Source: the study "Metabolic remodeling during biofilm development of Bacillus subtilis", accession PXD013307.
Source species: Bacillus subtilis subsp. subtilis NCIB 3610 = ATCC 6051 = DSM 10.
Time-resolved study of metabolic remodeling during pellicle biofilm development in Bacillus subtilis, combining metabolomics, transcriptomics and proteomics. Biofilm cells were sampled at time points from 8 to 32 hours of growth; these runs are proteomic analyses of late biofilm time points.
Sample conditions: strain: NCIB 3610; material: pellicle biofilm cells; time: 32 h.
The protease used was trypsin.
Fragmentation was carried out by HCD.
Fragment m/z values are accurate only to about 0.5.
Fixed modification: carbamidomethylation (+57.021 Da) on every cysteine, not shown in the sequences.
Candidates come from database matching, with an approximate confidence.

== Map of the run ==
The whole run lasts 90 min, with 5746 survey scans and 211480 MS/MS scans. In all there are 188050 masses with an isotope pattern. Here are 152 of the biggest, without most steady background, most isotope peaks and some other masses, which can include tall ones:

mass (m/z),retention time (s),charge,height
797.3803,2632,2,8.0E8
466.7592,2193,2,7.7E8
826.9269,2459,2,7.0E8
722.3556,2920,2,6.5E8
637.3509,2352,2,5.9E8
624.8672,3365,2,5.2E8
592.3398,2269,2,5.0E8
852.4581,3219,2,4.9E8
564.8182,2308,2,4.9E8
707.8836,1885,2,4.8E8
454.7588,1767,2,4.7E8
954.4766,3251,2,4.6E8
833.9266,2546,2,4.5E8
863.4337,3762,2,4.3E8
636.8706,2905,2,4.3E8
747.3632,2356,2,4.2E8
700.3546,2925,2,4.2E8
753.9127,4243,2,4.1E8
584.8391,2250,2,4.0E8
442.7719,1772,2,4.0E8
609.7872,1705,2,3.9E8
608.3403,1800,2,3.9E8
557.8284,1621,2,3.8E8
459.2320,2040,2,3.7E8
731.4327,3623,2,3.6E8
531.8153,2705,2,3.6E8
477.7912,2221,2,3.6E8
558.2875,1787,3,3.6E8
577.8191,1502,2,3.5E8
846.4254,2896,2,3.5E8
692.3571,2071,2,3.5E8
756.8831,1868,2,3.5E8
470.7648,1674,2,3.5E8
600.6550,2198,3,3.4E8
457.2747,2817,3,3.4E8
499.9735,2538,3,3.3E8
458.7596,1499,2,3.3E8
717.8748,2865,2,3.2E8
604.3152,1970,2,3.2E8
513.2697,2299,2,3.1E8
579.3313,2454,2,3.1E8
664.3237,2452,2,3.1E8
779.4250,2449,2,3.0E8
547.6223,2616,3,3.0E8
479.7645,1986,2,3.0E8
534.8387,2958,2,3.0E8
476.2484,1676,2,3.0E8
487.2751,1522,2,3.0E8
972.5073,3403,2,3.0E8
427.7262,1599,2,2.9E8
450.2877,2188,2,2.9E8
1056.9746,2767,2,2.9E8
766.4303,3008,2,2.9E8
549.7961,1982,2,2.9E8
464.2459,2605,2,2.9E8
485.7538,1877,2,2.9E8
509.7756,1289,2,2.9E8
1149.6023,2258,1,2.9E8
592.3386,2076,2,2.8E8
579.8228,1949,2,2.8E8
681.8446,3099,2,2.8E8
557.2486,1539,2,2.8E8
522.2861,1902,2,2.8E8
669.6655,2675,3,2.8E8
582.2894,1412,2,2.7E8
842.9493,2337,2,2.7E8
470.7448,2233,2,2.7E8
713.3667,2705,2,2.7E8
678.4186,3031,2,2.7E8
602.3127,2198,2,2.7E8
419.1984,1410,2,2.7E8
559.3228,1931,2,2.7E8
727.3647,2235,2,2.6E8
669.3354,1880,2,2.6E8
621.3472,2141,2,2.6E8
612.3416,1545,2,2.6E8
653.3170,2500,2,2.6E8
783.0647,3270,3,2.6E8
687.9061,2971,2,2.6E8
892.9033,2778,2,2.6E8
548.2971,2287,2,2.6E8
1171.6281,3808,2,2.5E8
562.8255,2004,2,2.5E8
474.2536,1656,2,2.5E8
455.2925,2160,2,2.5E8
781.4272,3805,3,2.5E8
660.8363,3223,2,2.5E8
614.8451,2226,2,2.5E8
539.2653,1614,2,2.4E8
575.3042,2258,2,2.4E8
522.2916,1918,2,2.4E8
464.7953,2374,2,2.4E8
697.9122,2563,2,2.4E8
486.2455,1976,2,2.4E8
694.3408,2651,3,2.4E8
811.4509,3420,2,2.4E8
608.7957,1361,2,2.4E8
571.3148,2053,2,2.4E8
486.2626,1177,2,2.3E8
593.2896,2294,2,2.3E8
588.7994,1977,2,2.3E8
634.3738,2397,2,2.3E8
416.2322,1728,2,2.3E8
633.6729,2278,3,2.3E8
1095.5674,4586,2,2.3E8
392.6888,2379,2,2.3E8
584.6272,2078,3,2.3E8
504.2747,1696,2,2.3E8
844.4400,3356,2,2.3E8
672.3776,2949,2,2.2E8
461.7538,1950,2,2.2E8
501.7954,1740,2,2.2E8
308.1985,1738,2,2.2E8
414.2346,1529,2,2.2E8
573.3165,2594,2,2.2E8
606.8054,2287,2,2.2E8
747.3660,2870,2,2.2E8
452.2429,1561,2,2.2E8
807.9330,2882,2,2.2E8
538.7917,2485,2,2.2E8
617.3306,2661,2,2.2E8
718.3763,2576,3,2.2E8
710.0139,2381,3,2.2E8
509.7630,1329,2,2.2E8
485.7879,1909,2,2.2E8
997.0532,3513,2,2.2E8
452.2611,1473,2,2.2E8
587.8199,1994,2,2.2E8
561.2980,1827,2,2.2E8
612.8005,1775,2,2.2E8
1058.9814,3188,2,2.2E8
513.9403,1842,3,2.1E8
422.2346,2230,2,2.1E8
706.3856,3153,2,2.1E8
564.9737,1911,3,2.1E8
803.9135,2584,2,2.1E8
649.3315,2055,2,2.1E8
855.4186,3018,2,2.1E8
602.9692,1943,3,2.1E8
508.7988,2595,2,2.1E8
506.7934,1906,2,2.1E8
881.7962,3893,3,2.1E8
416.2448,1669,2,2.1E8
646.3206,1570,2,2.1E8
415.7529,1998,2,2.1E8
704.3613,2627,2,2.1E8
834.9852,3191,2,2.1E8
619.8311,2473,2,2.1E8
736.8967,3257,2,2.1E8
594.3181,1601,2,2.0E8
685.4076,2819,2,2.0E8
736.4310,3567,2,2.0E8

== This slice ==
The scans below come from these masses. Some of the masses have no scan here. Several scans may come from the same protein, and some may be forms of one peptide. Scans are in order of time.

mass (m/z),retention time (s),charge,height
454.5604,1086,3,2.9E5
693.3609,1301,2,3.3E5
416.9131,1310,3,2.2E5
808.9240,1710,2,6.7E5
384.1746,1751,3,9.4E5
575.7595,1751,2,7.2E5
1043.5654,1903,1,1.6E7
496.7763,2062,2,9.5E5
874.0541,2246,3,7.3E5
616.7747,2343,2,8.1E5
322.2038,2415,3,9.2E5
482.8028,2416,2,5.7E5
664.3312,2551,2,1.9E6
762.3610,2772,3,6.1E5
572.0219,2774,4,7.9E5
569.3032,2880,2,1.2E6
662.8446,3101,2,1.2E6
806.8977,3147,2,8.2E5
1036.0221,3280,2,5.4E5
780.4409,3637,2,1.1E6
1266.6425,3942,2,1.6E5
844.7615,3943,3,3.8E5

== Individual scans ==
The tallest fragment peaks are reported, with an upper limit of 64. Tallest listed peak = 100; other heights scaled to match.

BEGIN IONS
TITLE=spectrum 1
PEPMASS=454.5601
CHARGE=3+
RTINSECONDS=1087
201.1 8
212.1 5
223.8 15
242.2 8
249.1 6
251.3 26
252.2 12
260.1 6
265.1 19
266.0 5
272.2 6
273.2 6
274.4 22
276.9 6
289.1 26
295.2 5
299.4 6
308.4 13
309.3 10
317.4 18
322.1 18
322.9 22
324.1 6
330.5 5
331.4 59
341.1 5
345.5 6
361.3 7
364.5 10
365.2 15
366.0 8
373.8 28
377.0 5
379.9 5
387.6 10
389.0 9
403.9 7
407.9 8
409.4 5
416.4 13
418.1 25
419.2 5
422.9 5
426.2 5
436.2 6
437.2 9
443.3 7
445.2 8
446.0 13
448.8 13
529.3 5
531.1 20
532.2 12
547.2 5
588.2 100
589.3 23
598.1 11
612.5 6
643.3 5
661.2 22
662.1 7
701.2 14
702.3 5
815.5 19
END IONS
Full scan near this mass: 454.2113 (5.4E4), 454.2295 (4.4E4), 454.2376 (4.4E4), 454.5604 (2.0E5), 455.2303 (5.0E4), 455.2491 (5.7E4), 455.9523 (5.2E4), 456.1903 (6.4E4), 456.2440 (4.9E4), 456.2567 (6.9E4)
Fragment ions:
289.1	y2 +NR
418.1	y3 +E
531.1	y4 +I
588.2	y5 +G
701.2	y6 +I
815.5	y7 +N
389.0	b4
446.0	b5 +G
547.2	b6 +T
274.4	b6++
661.2	b7 +N
331.4	b7++
387.6	b8++ +I
416.4	b9++ +G
265.1	b6-H2O++
322.1	b7-H2O++
448.8	prec-H2O+++
419.2	y3 iso1
589.3	y5 iso1
662.1	b7 iso1
702.3	y6 iso1
Best match: HGGHGTNIGIENR
P(correct): 0.99

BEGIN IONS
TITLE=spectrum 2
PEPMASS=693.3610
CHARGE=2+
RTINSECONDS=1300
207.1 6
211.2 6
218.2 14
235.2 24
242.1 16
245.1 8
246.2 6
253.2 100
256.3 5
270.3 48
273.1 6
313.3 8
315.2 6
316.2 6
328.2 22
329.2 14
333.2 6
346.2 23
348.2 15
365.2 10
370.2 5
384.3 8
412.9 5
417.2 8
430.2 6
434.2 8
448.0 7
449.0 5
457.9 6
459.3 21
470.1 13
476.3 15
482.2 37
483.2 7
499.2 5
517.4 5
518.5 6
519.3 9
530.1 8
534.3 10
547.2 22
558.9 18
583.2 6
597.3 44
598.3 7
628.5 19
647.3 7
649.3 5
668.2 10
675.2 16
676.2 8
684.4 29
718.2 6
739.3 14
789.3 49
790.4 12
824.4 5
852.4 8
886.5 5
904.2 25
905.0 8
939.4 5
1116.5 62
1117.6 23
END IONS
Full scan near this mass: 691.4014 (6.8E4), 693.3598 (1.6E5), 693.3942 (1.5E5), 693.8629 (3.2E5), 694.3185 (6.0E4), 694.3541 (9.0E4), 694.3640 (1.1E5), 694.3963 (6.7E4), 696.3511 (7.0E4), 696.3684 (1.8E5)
Fragment ions:
333.2	y3 +ASR
534.3	y5 +SN
647.3	y6 +I
789.3	y8 +AA
1116.5	y11 +PDD
558.9	y11++
270.3	b2 +IR
482.2	b4 +PD
597.3	b5 +D
668.2	b6 +A
739.3	b7 +A
852.4	b8 +I
939.4	b9 +S
245.1	y2-NH3
316.2	y3-NH3
430.2	y4-NH3
886.5	y9-H2O
253.2	b2-NH3
242.1	a2
824.4	a8
684.4	prec-H2O++
483.2	b4 iso1
598.3	b5 iso1
790.4	y8 iso1
1117.6	y11 iso1
Best match: IRPDDAAISNASR
P(correct): 0.99

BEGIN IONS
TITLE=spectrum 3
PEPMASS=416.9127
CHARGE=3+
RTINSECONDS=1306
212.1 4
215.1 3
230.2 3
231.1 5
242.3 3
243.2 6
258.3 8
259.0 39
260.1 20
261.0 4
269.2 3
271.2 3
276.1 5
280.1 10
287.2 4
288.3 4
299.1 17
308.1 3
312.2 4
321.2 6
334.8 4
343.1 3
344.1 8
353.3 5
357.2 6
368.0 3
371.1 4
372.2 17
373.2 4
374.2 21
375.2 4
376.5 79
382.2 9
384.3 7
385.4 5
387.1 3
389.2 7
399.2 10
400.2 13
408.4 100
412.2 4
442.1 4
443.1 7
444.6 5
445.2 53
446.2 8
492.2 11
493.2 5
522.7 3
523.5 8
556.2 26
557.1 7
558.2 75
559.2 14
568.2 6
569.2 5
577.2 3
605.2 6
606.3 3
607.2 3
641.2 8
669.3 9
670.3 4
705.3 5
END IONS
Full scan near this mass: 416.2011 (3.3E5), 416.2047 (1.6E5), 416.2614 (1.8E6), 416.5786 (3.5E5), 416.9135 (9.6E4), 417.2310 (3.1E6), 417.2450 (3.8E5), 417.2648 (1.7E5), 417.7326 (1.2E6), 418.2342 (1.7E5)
Fragment ions: nothing assigned
Best match: unidentified

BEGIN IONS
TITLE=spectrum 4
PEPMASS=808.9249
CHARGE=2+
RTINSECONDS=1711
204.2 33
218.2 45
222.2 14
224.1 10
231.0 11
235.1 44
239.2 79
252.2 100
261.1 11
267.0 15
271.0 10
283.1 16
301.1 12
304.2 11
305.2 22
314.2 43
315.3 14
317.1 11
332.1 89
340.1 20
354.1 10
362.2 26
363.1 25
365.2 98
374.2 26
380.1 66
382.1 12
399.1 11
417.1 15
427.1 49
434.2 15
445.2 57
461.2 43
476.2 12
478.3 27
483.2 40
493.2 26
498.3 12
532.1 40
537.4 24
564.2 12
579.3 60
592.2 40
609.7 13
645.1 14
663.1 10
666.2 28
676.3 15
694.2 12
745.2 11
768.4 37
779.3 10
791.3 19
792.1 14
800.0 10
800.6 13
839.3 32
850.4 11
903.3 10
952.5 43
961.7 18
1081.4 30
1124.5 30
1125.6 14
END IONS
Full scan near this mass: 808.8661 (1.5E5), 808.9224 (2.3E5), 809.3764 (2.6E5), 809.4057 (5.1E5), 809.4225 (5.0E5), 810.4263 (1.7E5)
Fragment ions:
204.2	y2 +GK
317.1	y3 +L
374.2	y4 +G
461.2	y5 +S
532.1	y6 +A
1124.5	y11
252.2	b2 +NH
380.1	b3 +Q
493.2	b4 +I
235.1	b2-NH3
362.2	b3-H2O
476.2	b4-NH3
224.1	a2
800.0	prec-H2O++
1125.6	y11 iso1
Best match: NHQIYTTQVASGLGK
P(correct): 0.99

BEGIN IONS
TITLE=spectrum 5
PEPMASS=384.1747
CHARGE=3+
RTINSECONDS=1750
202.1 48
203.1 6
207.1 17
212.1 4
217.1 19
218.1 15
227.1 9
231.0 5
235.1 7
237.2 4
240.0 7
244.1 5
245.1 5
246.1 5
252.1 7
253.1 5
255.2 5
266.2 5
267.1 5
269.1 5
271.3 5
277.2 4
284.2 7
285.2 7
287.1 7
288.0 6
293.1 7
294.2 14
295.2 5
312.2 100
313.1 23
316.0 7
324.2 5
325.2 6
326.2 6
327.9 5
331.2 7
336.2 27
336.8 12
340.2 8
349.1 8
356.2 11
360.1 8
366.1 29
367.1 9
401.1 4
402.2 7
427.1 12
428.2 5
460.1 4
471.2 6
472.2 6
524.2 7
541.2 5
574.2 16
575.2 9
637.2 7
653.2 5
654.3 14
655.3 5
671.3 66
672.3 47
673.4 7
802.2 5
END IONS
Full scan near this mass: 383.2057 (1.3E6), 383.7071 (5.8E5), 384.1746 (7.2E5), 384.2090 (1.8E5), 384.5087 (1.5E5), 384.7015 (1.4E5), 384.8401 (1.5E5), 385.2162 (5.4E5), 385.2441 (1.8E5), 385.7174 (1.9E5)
Fragment ions:
312.2	y2 +HR
427.1	y3 +D
574.2	y4 +F
671.3	y5 +P
336.2	y5++
235.1	b2 +FS
349.1	b3 +N
294.2	y2-H2O
654.3	y5-NH3
217.1	b2-H2O
207.1	a2
655.3	y5-NH3 iso1
Best match: FSNMPFDHR
P(correct): 0.99

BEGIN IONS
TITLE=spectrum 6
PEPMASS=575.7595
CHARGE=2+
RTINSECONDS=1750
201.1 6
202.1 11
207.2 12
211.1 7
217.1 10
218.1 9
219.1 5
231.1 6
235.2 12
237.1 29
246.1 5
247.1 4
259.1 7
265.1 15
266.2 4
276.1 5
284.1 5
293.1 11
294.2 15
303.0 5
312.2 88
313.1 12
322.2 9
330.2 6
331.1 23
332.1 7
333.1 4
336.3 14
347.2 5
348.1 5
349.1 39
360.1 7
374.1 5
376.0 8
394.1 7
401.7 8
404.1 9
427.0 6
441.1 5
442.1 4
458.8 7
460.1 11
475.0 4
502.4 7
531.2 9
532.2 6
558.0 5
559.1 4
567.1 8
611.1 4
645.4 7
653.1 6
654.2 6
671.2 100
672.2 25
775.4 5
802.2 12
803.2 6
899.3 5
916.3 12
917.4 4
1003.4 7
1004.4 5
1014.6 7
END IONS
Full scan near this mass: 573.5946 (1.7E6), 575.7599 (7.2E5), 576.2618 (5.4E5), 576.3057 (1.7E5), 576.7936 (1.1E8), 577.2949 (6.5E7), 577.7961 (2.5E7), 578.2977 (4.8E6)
Same neutral mass as scan 5, in a different charge state and at about the same time. Recurring here: scan 5's b2, b3, y2, y5 and y5++.
Fragment ions:
312.2	y2 +HR
671.2	y5 +PFD
336.3	y5++
802.2	y6 +M
916.3	y7 +N
1003.4	y8 +S
235.2	b2 +FS
349.1	b3 +N
294.2	y2-H2O
654.2	y5-NH3
899.3	y7-NH3
217.1	b2-H2O
331.1	b3-H2O
207.2	a2
672.2	y5 iso1
803.2	y6 iso1
917.4	y7 iso1
1004.4	y8 iso1
Best match: FSNMPFDHR
P(correct): 0.99

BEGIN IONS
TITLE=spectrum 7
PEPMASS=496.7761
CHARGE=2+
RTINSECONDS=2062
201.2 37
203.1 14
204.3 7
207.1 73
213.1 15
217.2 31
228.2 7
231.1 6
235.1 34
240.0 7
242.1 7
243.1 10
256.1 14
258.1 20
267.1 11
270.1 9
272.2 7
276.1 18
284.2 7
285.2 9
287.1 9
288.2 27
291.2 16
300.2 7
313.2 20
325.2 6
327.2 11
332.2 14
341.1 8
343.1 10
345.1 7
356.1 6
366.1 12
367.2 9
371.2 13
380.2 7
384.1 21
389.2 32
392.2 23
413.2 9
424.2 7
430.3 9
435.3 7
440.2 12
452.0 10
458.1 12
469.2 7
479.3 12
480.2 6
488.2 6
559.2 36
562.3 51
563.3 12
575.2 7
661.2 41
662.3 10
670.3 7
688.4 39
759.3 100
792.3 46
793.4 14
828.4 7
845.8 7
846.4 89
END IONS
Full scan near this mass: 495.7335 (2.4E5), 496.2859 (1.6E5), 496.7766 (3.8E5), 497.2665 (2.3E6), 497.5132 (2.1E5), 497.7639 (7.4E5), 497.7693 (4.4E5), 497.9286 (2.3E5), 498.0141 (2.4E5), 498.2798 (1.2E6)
Fragment ions:
291.2	y3 +SGK
392.2	y4 +T
562.3	y6 +GI
661.2	y7 +V
792.3	y8 +M
201.2	b2 +SL
332.2	b3 +M
846.4	b9
413.2	b4-H2O
828.4	b9-H2O
563.3	y6 iso1
662.3	y7 iso1
793.4	y8 iso1
Best match: SLMVGITSGK
P(correct): 0.99

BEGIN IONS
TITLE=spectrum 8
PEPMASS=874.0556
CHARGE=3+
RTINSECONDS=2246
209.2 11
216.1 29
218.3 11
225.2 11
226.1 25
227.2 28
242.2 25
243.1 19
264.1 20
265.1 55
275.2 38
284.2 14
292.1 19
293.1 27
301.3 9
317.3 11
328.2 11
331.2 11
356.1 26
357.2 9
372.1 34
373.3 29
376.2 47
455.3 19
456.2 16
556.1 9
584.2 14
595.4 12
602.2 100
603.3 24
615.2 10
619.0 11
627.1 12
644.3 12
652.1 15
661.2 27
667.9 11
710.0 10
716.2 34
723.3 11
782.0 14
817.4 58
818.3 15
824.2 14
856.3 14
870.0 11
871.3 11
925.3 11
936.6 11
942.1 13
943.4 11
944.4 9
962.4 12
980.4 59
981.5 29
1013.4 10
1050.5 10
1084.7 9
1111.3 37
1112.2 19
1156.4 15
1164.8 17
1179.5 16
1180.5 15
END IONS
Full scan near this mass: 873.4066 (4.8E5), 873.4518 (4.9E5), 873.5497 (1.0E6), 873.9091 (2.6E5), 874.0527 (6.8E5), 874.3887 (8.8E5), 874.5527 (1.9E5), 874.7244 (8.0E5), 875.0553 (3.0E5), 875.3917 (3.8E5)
Fragment ions:
275.2	y3 +GAK
376.2	y4 +T
602.2	y6 +PE
716.2	y7 +N
817.4	y8 +T
980.4	y9 +Y
1111.3	y10 +M
293.1	b2 +YE
824.2	b6
1179.5	b9 +EPE
619.0	b10++ +G
584.2	y6-H2O
962.4	y9-H2O
265.1	a2
1050.5	y18++ or b8
1164.8	y20++ or b19-H2O++
603.3	y6 iso1
818.3	y8 iso1
981.5	y9 iso1
1112.2	y10 iso1
1180.5	b9 iso1
Best match: YENNFREPEGICMYTNPETGAK
P(correct): 0.99

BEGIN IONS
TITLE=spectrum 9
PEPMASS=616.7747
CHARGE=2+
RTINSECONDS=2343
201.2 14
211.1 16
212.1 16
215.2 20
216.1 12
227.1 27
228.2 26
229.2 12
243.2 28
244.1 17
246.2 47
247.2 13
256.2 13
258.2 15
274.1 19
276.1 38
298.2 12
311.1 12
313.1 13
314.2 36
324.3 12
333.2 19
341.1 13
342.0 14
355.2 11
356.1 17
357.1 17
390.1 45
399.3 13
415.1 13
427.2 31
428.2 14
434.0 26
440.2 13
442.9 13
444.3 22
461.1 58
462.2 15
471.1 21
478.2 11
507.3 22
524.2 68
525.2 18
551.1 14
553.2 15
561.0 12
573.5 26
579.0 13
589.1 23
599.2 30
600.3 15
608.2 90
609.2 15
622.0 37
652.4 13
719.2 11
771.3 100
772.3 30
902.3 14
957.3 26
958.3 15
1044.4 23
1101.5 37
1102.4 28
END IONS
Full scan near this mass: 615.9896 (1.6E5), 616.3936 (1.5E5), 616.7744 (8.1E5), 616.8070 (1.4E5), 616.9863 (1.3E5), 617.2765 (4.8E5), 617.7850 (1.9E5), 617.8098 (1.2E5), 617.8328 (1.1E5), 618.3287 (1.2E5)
Fragment ions:
276.1	y2 +EK
333.2	y3 +G
390.1	y4 +G
461.1	y5 +A
608.2	y6 +F
771.3	y7 +Y
1044.4	y9 +SW
1101.5	y10 +G
434.0	a4
957.3	y8 or b9
609.2	y6 iso1
772.3	y7 iso1
1102.4	y10 iso1
Best match: MGSWYFAGGEK
P(correct): 0.99

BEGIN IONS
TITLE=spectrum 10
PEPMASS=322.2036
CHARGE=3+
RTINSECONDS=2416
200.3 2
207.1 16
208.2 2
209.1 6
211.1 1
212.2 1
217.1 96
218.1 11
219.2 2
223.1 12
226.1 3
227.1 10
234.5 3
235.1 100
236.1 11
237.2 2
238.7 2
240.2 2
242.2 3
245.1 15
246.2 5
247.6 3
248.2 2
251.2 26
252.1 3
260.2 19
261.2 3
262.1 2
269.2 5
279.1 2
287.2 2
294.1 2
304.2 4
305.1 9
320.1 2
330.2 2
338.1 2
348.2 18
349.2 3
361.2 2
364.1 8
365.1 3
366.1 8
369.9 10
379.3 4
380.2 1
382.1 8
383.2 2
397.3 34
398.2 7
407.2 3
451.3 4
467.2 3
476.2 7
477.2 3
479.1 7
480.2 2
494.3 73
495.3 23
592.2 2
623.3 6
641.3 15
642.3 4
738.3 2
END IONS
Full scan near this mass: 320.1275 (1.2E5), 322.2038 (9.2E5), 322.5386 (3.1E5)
Fragment ions:
260.2	y2 +LK
397.3	y3 +H
494.3	y4 +P
641.3	y5 +F
369.9	y6++ +P
242.2	y2-H2O
379.3	y3-H2O
209.1	b2-H2O
227.1	b2 or b4-H2O++
398.2	y3 iso1
495.3	y4 iso1
642.3	y5 iso1
Best match: IIPFPHLK
P(correct): 0.98

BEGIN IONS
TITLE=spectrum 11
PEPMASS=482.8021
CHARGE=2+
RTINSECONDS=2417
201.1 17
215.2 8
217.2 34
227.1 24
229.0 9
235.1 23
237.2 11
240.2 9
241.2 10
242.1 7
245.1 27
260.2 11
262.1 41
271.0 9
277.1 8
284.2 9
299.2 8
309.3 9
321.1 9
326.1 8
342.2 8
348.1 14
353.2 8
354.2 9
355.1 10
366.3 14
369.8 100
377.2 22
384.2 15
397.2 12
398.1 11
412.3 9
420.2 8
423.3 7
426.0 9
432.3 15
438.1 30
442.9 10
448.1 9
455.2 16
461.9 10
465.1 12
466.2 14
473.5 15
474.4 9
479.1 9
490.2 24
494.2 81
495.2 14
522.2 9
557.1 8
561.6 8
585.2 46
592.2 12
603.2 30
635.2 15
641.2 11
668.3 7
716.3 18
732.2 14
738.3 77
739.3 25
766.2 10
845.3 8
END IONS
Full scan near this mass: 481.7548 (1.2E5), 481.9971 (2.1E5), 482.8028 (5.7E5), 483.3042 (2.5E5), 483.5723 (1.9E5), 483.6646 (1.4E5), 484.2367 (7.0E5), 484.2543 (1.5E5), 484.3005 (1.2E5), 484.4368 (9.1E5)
Same neutral mass as scan 10, at another charge and at about the same time. Shared peaks include scan 10's y2, y3, y4, y5 and y6++.
Fragment ions:
260.2	y2 +LK
397.2	y3 +H
494.2	y4 +P
641.2	y5 +F
738.3	y6 +P
369.8	y6++
227.1	b2 +II
495.2	y4 iso1
739.3	y6 iso1
Best match: IIPFPHLK
P(correct): 0.99

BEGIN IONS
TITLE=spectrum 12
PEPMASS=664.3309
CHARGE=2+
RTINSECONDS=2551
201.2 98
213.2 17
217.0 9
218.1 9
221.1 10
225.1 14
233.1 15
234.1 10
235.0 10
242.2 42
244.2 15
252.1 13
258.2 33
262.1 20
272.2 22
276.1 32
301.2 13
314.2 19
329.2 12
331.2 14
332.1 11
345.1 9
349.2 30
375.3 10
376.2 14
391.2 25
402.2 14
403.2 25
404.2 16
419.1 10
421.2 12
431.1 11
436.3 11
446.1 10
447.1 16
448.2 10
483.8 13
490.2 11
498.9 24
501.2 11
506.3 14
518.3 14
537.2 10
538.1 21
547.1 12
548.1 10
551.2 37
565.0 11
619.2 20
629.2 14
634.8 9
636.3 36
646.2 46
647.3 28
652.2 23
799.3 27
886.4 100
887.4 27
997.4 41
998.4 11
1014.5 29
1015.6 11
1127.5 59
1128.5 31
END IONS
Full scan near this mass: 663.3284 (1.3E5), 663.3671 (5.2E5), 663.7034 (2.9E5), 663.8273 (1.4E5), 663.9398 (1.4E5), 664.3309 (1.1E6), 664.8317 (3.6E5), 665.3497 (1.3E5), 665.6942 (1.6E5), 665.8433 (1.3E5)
Fragment ions:
276.1	y2 +EK
391.2	y3 +D
538.1	y4 +F
652.2	y5 +N
799.3	y6 +F
886.4	y7 +S
1014.5	y8 +Q
1127.5	y9 +L
201.2	b2 +TV
314.2	b3 +L
997.4	y8-NH3
887.4	y7 iso1
998.4	y8-NH3 iso1
1015.6	y8 iso1
1128.5	y9 iso1
Best match: TVLQSFNFDEK
P(correct): 0.99

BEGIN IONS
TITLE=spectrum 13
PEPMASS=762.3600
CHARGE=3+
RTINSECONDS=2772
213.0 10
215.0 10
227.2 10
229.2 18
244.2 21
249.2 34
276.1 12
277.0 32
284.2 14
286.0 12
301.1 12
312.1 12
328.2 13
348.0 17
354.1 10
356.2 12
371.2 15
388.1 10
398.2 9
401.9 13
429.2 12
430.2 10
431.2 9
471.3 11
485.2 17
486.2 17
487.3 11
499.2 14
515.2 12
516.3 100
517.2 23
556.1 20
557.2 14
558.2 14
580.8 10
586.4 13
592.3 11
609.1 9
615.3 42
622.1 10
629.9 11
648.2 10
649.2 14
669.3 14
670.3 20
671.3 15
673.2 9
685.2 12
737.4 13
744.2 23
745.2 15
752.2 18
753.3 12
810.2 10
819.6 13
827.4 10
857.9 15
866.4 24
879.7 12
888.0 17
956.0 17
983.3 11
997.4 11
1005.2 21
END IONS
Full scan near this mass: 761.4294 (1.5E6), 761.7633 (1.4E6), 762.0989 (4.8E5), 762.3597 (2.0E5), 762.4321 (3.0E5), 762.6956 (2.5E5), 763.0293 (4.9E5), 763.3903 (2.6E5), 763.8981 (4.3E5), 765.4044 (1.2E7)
Fragment ions:
516.3	y4
615.3	y5 +V
752.2	y6 +H
866.4	y7 +N
997.4	y8 +M
629.9	y10++ +NF
888.0	y14++
277.0	b2 +IY
348.0	b3 +A
648.2	b5 +YH
249.2	a2
517.2	y4 iso1
Best match: IYAYHSYENFMNHVPMLR
P(correct): 0.99

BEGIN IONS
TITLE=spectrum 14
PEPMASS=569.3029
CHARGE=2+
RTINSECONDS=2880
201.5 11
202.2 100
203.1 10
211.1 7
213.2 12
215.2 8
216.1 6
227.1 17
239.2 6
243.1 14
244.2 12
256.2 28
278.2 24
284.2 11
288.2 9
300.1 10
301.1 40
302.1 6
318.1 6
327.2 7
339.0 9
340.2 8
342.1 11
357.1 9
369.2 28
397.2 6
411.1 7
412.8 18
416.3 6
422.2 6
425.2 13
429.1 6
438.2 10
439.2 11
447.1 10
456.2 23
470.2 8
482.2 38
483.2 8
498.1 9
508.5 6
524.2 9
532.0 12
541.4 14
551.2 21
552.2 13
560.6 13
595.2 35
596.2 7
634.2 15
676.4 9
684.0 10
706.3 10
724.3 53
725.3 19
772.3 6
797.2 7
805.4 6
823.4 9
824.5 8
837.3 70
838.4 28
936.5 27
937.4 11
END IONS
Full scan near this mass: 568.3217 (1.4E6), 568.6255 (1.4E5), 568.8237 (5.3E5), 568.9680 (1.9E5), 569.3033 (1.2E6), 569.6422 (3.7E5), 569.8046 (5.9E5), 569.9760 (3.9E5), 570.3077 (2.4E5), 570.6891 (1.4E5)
Fragment ions:
278.2	y2 +MK
425.2	y3 +F
482.2	y4 +G
595.2	y5 +I
724.3	y6 +E
837.3	y7 +L
936.5	y8 +V
202.2	b2 +SN
301.1	b3 +V
284.2	b3-NH3
397.2	b4-NH3
560.6	prec-H2O++
483.2	y4 iso1
596.2	y5 iso1
725.3	y6 iso1
838.4	y7 iso1
937.4	y8 iso1
Best match: SNVLEIGFMK
P(correct): 0.99

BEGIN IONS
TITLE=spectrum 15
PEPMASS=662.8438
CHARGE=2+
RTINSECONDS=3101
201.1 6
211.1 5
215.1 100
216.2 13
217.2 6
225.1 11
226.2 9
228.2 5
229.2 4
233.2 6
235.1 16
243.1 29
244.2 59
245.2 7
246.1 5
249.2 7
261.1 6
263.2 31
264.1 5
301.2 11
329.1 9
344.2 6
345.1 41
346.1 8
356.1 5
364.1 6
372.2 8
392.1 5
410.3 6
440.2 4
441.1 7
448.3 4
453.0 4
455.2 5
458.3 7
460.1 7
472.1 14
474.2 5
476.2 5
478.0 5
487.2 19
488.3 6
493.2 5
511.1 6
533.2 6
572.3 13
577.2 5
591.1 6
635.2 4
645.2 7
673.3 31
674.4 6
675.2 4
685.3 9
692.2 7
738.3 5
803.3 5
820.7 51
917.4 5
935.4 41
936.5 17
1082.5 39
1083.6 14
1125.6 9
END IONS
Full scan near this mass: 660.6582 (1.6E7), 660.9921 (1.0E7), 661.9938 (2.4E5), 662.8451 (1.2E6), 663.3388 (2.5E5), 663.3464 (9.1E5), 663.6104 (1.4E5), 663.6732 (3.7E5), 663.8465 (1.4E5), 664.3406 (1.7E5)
Fragment ions:
244.2	y2 +PK
345.1	y3 +T
458.3	y4 +I
572.3	y5 +N
673.3	y6 +T
935.4	y8 +DF
1082.5	y9 +F
243.1	b2 +EL
440.2	y4-H2O
803.3	y7-NH3
917.4	y8-H2O
225.1	b2-H2O
372.2	b3-H2O
487.2	b4-H2O
215.1	a2
488.3	b4-H2O iso1
674.4	y6 iso1
936.5	y8 iso1
1083.6	y9 iso1
Best match: ELFDFTNITPK
P(correct): 0.99

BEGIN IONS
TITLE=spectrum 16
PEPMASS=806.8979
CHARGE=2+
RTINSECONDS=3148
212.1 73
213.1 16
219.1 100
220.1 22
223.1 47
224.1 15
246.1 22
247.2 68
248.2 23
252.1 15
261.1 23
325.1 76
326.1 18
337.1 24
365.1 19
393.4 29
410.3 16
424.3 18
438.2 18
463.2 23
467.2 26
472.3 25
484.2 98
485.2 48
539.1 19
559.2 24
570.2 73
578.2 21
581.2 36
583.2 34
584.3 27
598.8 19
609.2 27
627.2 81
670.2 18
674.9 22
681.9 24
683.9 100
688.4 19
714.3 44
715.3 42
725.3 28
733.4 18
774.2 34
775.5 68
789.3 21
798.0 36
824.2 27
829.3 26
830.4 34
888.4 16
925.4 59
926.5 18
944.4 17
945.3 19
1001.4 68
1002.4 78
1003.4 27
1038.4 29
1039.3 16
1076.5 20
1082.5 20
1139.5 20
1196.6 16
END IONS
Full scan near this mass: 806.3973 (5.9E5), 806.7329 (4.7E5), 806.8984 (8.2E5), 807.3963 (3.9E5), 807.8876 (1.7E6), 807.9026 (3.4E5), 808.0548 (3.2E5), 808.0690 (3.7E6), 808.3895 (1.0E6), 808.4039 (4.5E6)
Fragment ions:
261.1	y2 +NK
463.2	y4 +SD
578.2	y5 +D
725.3	y6 +F
824.2	y7 +V
925.4	y8 +T
1038.4	y9 +I
681.9	y12++ +PNL
688.4	b6
789.3	b7 +T
888.4	b8 +V
670.2	b6-H2O
223.1	a2
798.0	prec-H2O++
926.5	y8 iso1
1039.3	y9 iso1
Best match: SYPNLITVFDSDNK
P(correct): 0.90

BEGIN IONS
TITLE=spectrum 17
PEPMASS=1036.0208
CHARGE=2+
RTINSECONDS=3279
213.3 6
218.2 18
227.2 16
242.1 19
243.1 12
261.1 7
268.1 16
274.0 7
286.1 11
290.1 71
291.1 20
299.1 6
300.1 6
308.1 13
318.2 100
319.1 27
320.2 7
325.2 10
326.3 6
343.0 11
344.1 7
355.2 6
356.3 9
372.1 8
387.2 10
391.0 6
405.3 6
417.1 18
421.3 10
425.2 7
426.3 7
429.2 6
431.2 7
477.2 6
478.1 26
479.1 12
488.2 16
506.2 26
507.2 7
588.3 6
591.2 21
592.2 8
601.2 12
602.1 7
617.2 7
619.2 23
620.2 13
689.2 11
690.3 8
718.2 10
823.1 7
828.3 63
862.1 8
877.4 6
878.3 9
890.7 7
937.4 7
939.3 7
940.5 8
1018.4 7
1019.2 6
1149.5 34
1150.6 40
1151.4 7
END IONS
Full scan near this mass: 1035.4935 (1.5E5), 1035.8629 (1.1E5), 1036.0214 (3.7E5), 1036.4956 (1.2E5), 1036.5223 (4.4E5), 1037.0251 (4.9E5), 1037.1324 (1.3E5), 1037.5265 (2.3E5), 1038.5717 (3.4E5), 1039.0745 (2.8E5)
Fragment ions:
274.0	y2 +VR
387.2	y3 +L
588.3	y5 +SN
689.2	y6 +T
939.3	y8 +SY
1149.5	y10 +LP
828.3	y15++
877.4	y16++ +V
318.2	b2 +WM
417.1	b3 +V
300.1	b2-H2O
290.1	a2
Best match: WMVPTSGYLPSYTSNLVR
P(correct): 0.90

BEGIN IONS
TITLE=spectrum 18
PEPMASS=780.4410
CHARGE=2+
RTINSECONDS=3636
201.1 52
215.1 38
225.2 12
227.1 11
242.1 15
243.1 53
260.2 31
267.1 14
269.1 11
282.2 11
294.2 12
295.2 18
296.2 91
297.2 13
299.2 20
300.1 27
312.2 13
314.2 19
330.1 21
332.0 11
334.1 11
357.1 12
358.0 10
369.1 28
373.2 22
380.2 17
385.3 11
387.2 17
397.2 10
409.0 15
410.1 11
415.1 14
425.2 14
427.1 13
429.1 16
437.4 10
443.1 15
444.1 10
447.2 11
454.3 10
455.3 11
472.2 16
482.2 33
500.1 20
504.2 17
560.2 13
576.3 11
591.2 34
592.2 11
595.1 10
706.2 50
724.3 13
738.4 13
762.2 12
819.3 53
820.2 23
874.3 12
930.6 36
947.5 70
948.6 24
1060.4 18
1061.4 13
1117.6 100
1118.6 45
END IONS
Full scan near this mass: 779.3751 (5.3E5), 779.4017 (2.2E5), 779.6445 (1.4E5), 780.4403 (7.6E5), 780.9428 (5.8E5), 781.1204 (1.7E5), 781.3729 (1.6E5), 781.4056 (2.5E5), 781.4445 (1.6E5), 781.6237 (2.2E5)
Fragment ions:
260.2	y2 +LK
373.2	y3 +L
504.2	y4 +M
591.2	y5 +S
706.2	y6 +D
819.3	y7 +L
947.5	y8 +Q
1060.4	y9 +L
1117.6	y10 +G
201.1	b2 +LS
314.2	b3 +L
443.1	b4 +E
500.1	b5 +G
242.1	y2-H2O
296.2	b3-H2O
425.2	b4-H2O
482.2	b5-H2O
595.1	b6-H2O
415.1	a4
472.2	a5
724.3	b7-NH3 or y13++
592.2	y5 iso1
820.2	y7 iso1
948.6	y8 iso1
1061.4	y9 iso1
1118.6	y10 iso1
Best match: LSLEGLQLDSMLLK
P(correct): 0.99

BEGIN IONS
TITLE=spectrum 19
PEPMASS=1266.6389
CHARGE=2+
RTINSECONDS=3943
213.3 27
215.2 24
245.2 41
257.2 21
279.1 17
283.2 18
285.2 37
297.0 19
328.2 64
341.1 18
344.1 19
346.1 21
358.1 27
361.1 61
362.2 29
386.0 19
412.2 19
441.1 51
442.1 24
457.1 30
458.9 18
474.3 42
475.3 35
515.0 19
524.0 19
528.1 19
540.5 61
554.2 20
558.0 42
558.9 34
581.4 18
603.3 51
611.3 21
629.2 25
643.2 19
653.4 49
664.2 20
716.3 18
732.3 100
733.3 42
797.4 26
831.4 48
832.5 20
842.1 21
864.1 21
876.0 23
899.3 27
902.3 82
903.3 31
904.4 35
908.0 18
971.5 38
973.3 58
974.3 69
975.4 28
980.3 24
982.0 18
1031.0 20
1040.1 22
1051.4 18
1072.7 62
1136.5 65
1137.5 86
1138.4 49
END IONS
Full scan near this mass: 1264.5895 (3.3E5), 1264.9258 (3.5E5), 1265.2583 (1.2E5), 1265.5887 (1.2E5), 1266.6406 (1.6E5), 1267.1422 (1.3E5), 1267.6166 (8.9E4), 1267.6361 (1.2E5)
Fragment ions:
361.1	y2 +WR
474.3	y3 +L
603.3	y4 +E
732.3	y5 +E
831.4	y6 +V
973.3	y8 +AA
1136.5	y9 +Y
328.2	b3 +VLD
457.1	b4 +E
971.5	b9
653.4	b6-H2O
643.2	a6
733.3	y5 iso1
832.5	y6 iso1
Best match: VLDETLGNENPTLYAAVEELWR
P(correct): 0.99

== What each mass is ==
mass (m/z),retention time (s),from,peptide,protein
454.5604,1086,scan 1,HGGHGTNIGIENR,tagC
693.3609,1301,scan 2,IRPDDAAISNASR,tagC
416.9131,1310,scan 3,not assigned,-
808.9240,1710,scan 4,NHQIYTTQVASGLGK,tagC
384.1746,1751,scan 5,FSNMPFDHR,tagC
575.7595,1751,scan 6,FSNMPFDHR,tagC
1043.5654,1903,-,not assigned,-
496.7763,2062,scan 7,SLMVGITSGK,tagC
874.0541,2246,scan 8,YENNFREPEGICMYTNPETGAK,tagC
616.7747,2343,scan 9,MGSWYFAGGEK,tagC
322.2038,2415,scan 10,IIPFPHLK,ysoA
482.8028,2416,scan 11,IIPFPHLK,ysoA
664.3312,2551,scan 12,TVLQSFNFDEK,tagC
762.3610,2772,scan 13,IYAYHSYENFMNHVPMLR,tagC
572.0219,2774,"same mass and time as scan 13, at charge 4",IYAYHSYENFMNHVPMLR,tagC
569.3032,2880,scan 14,SNVLEIGFMK,tagC
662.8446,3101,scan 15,ELFDFTNITPK,tagC
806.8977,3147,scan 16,SYPNLITVFDSDNK,tagC
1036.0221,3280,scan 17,WMVPTSGYLPSYTSNLVR,tagC
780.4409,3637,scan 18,LSLEGLQLDSMLLK,tagC
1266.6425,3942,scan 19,VLDETLGNENPTLYAAVEELWR,ysoA
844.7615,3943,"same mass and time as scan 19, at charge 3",VLDETLGNENPTLYAAVEELWR,ysoA

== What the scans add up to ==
- Scans 1, 2, 4, 5, 6, 7, 8, 9, 12, 13, 14, 15, 16, 17 and 18: 14 peptides of Putative major teichoic acid biosynthesis protein C (tagC, P27622). These scans cover residues 5-15, 26-51, 62-88, 130-138, 215-228, 245-276, 284-301, 336-353, 392-412 and 417-429 of its 442 residues.
- Scans 10, 11 and 19: 2 peptides of TPR repeat-containing protein YsoA (ysoA, P94569). These scans cover residues 10-17 and 246-267 of its 334 residues.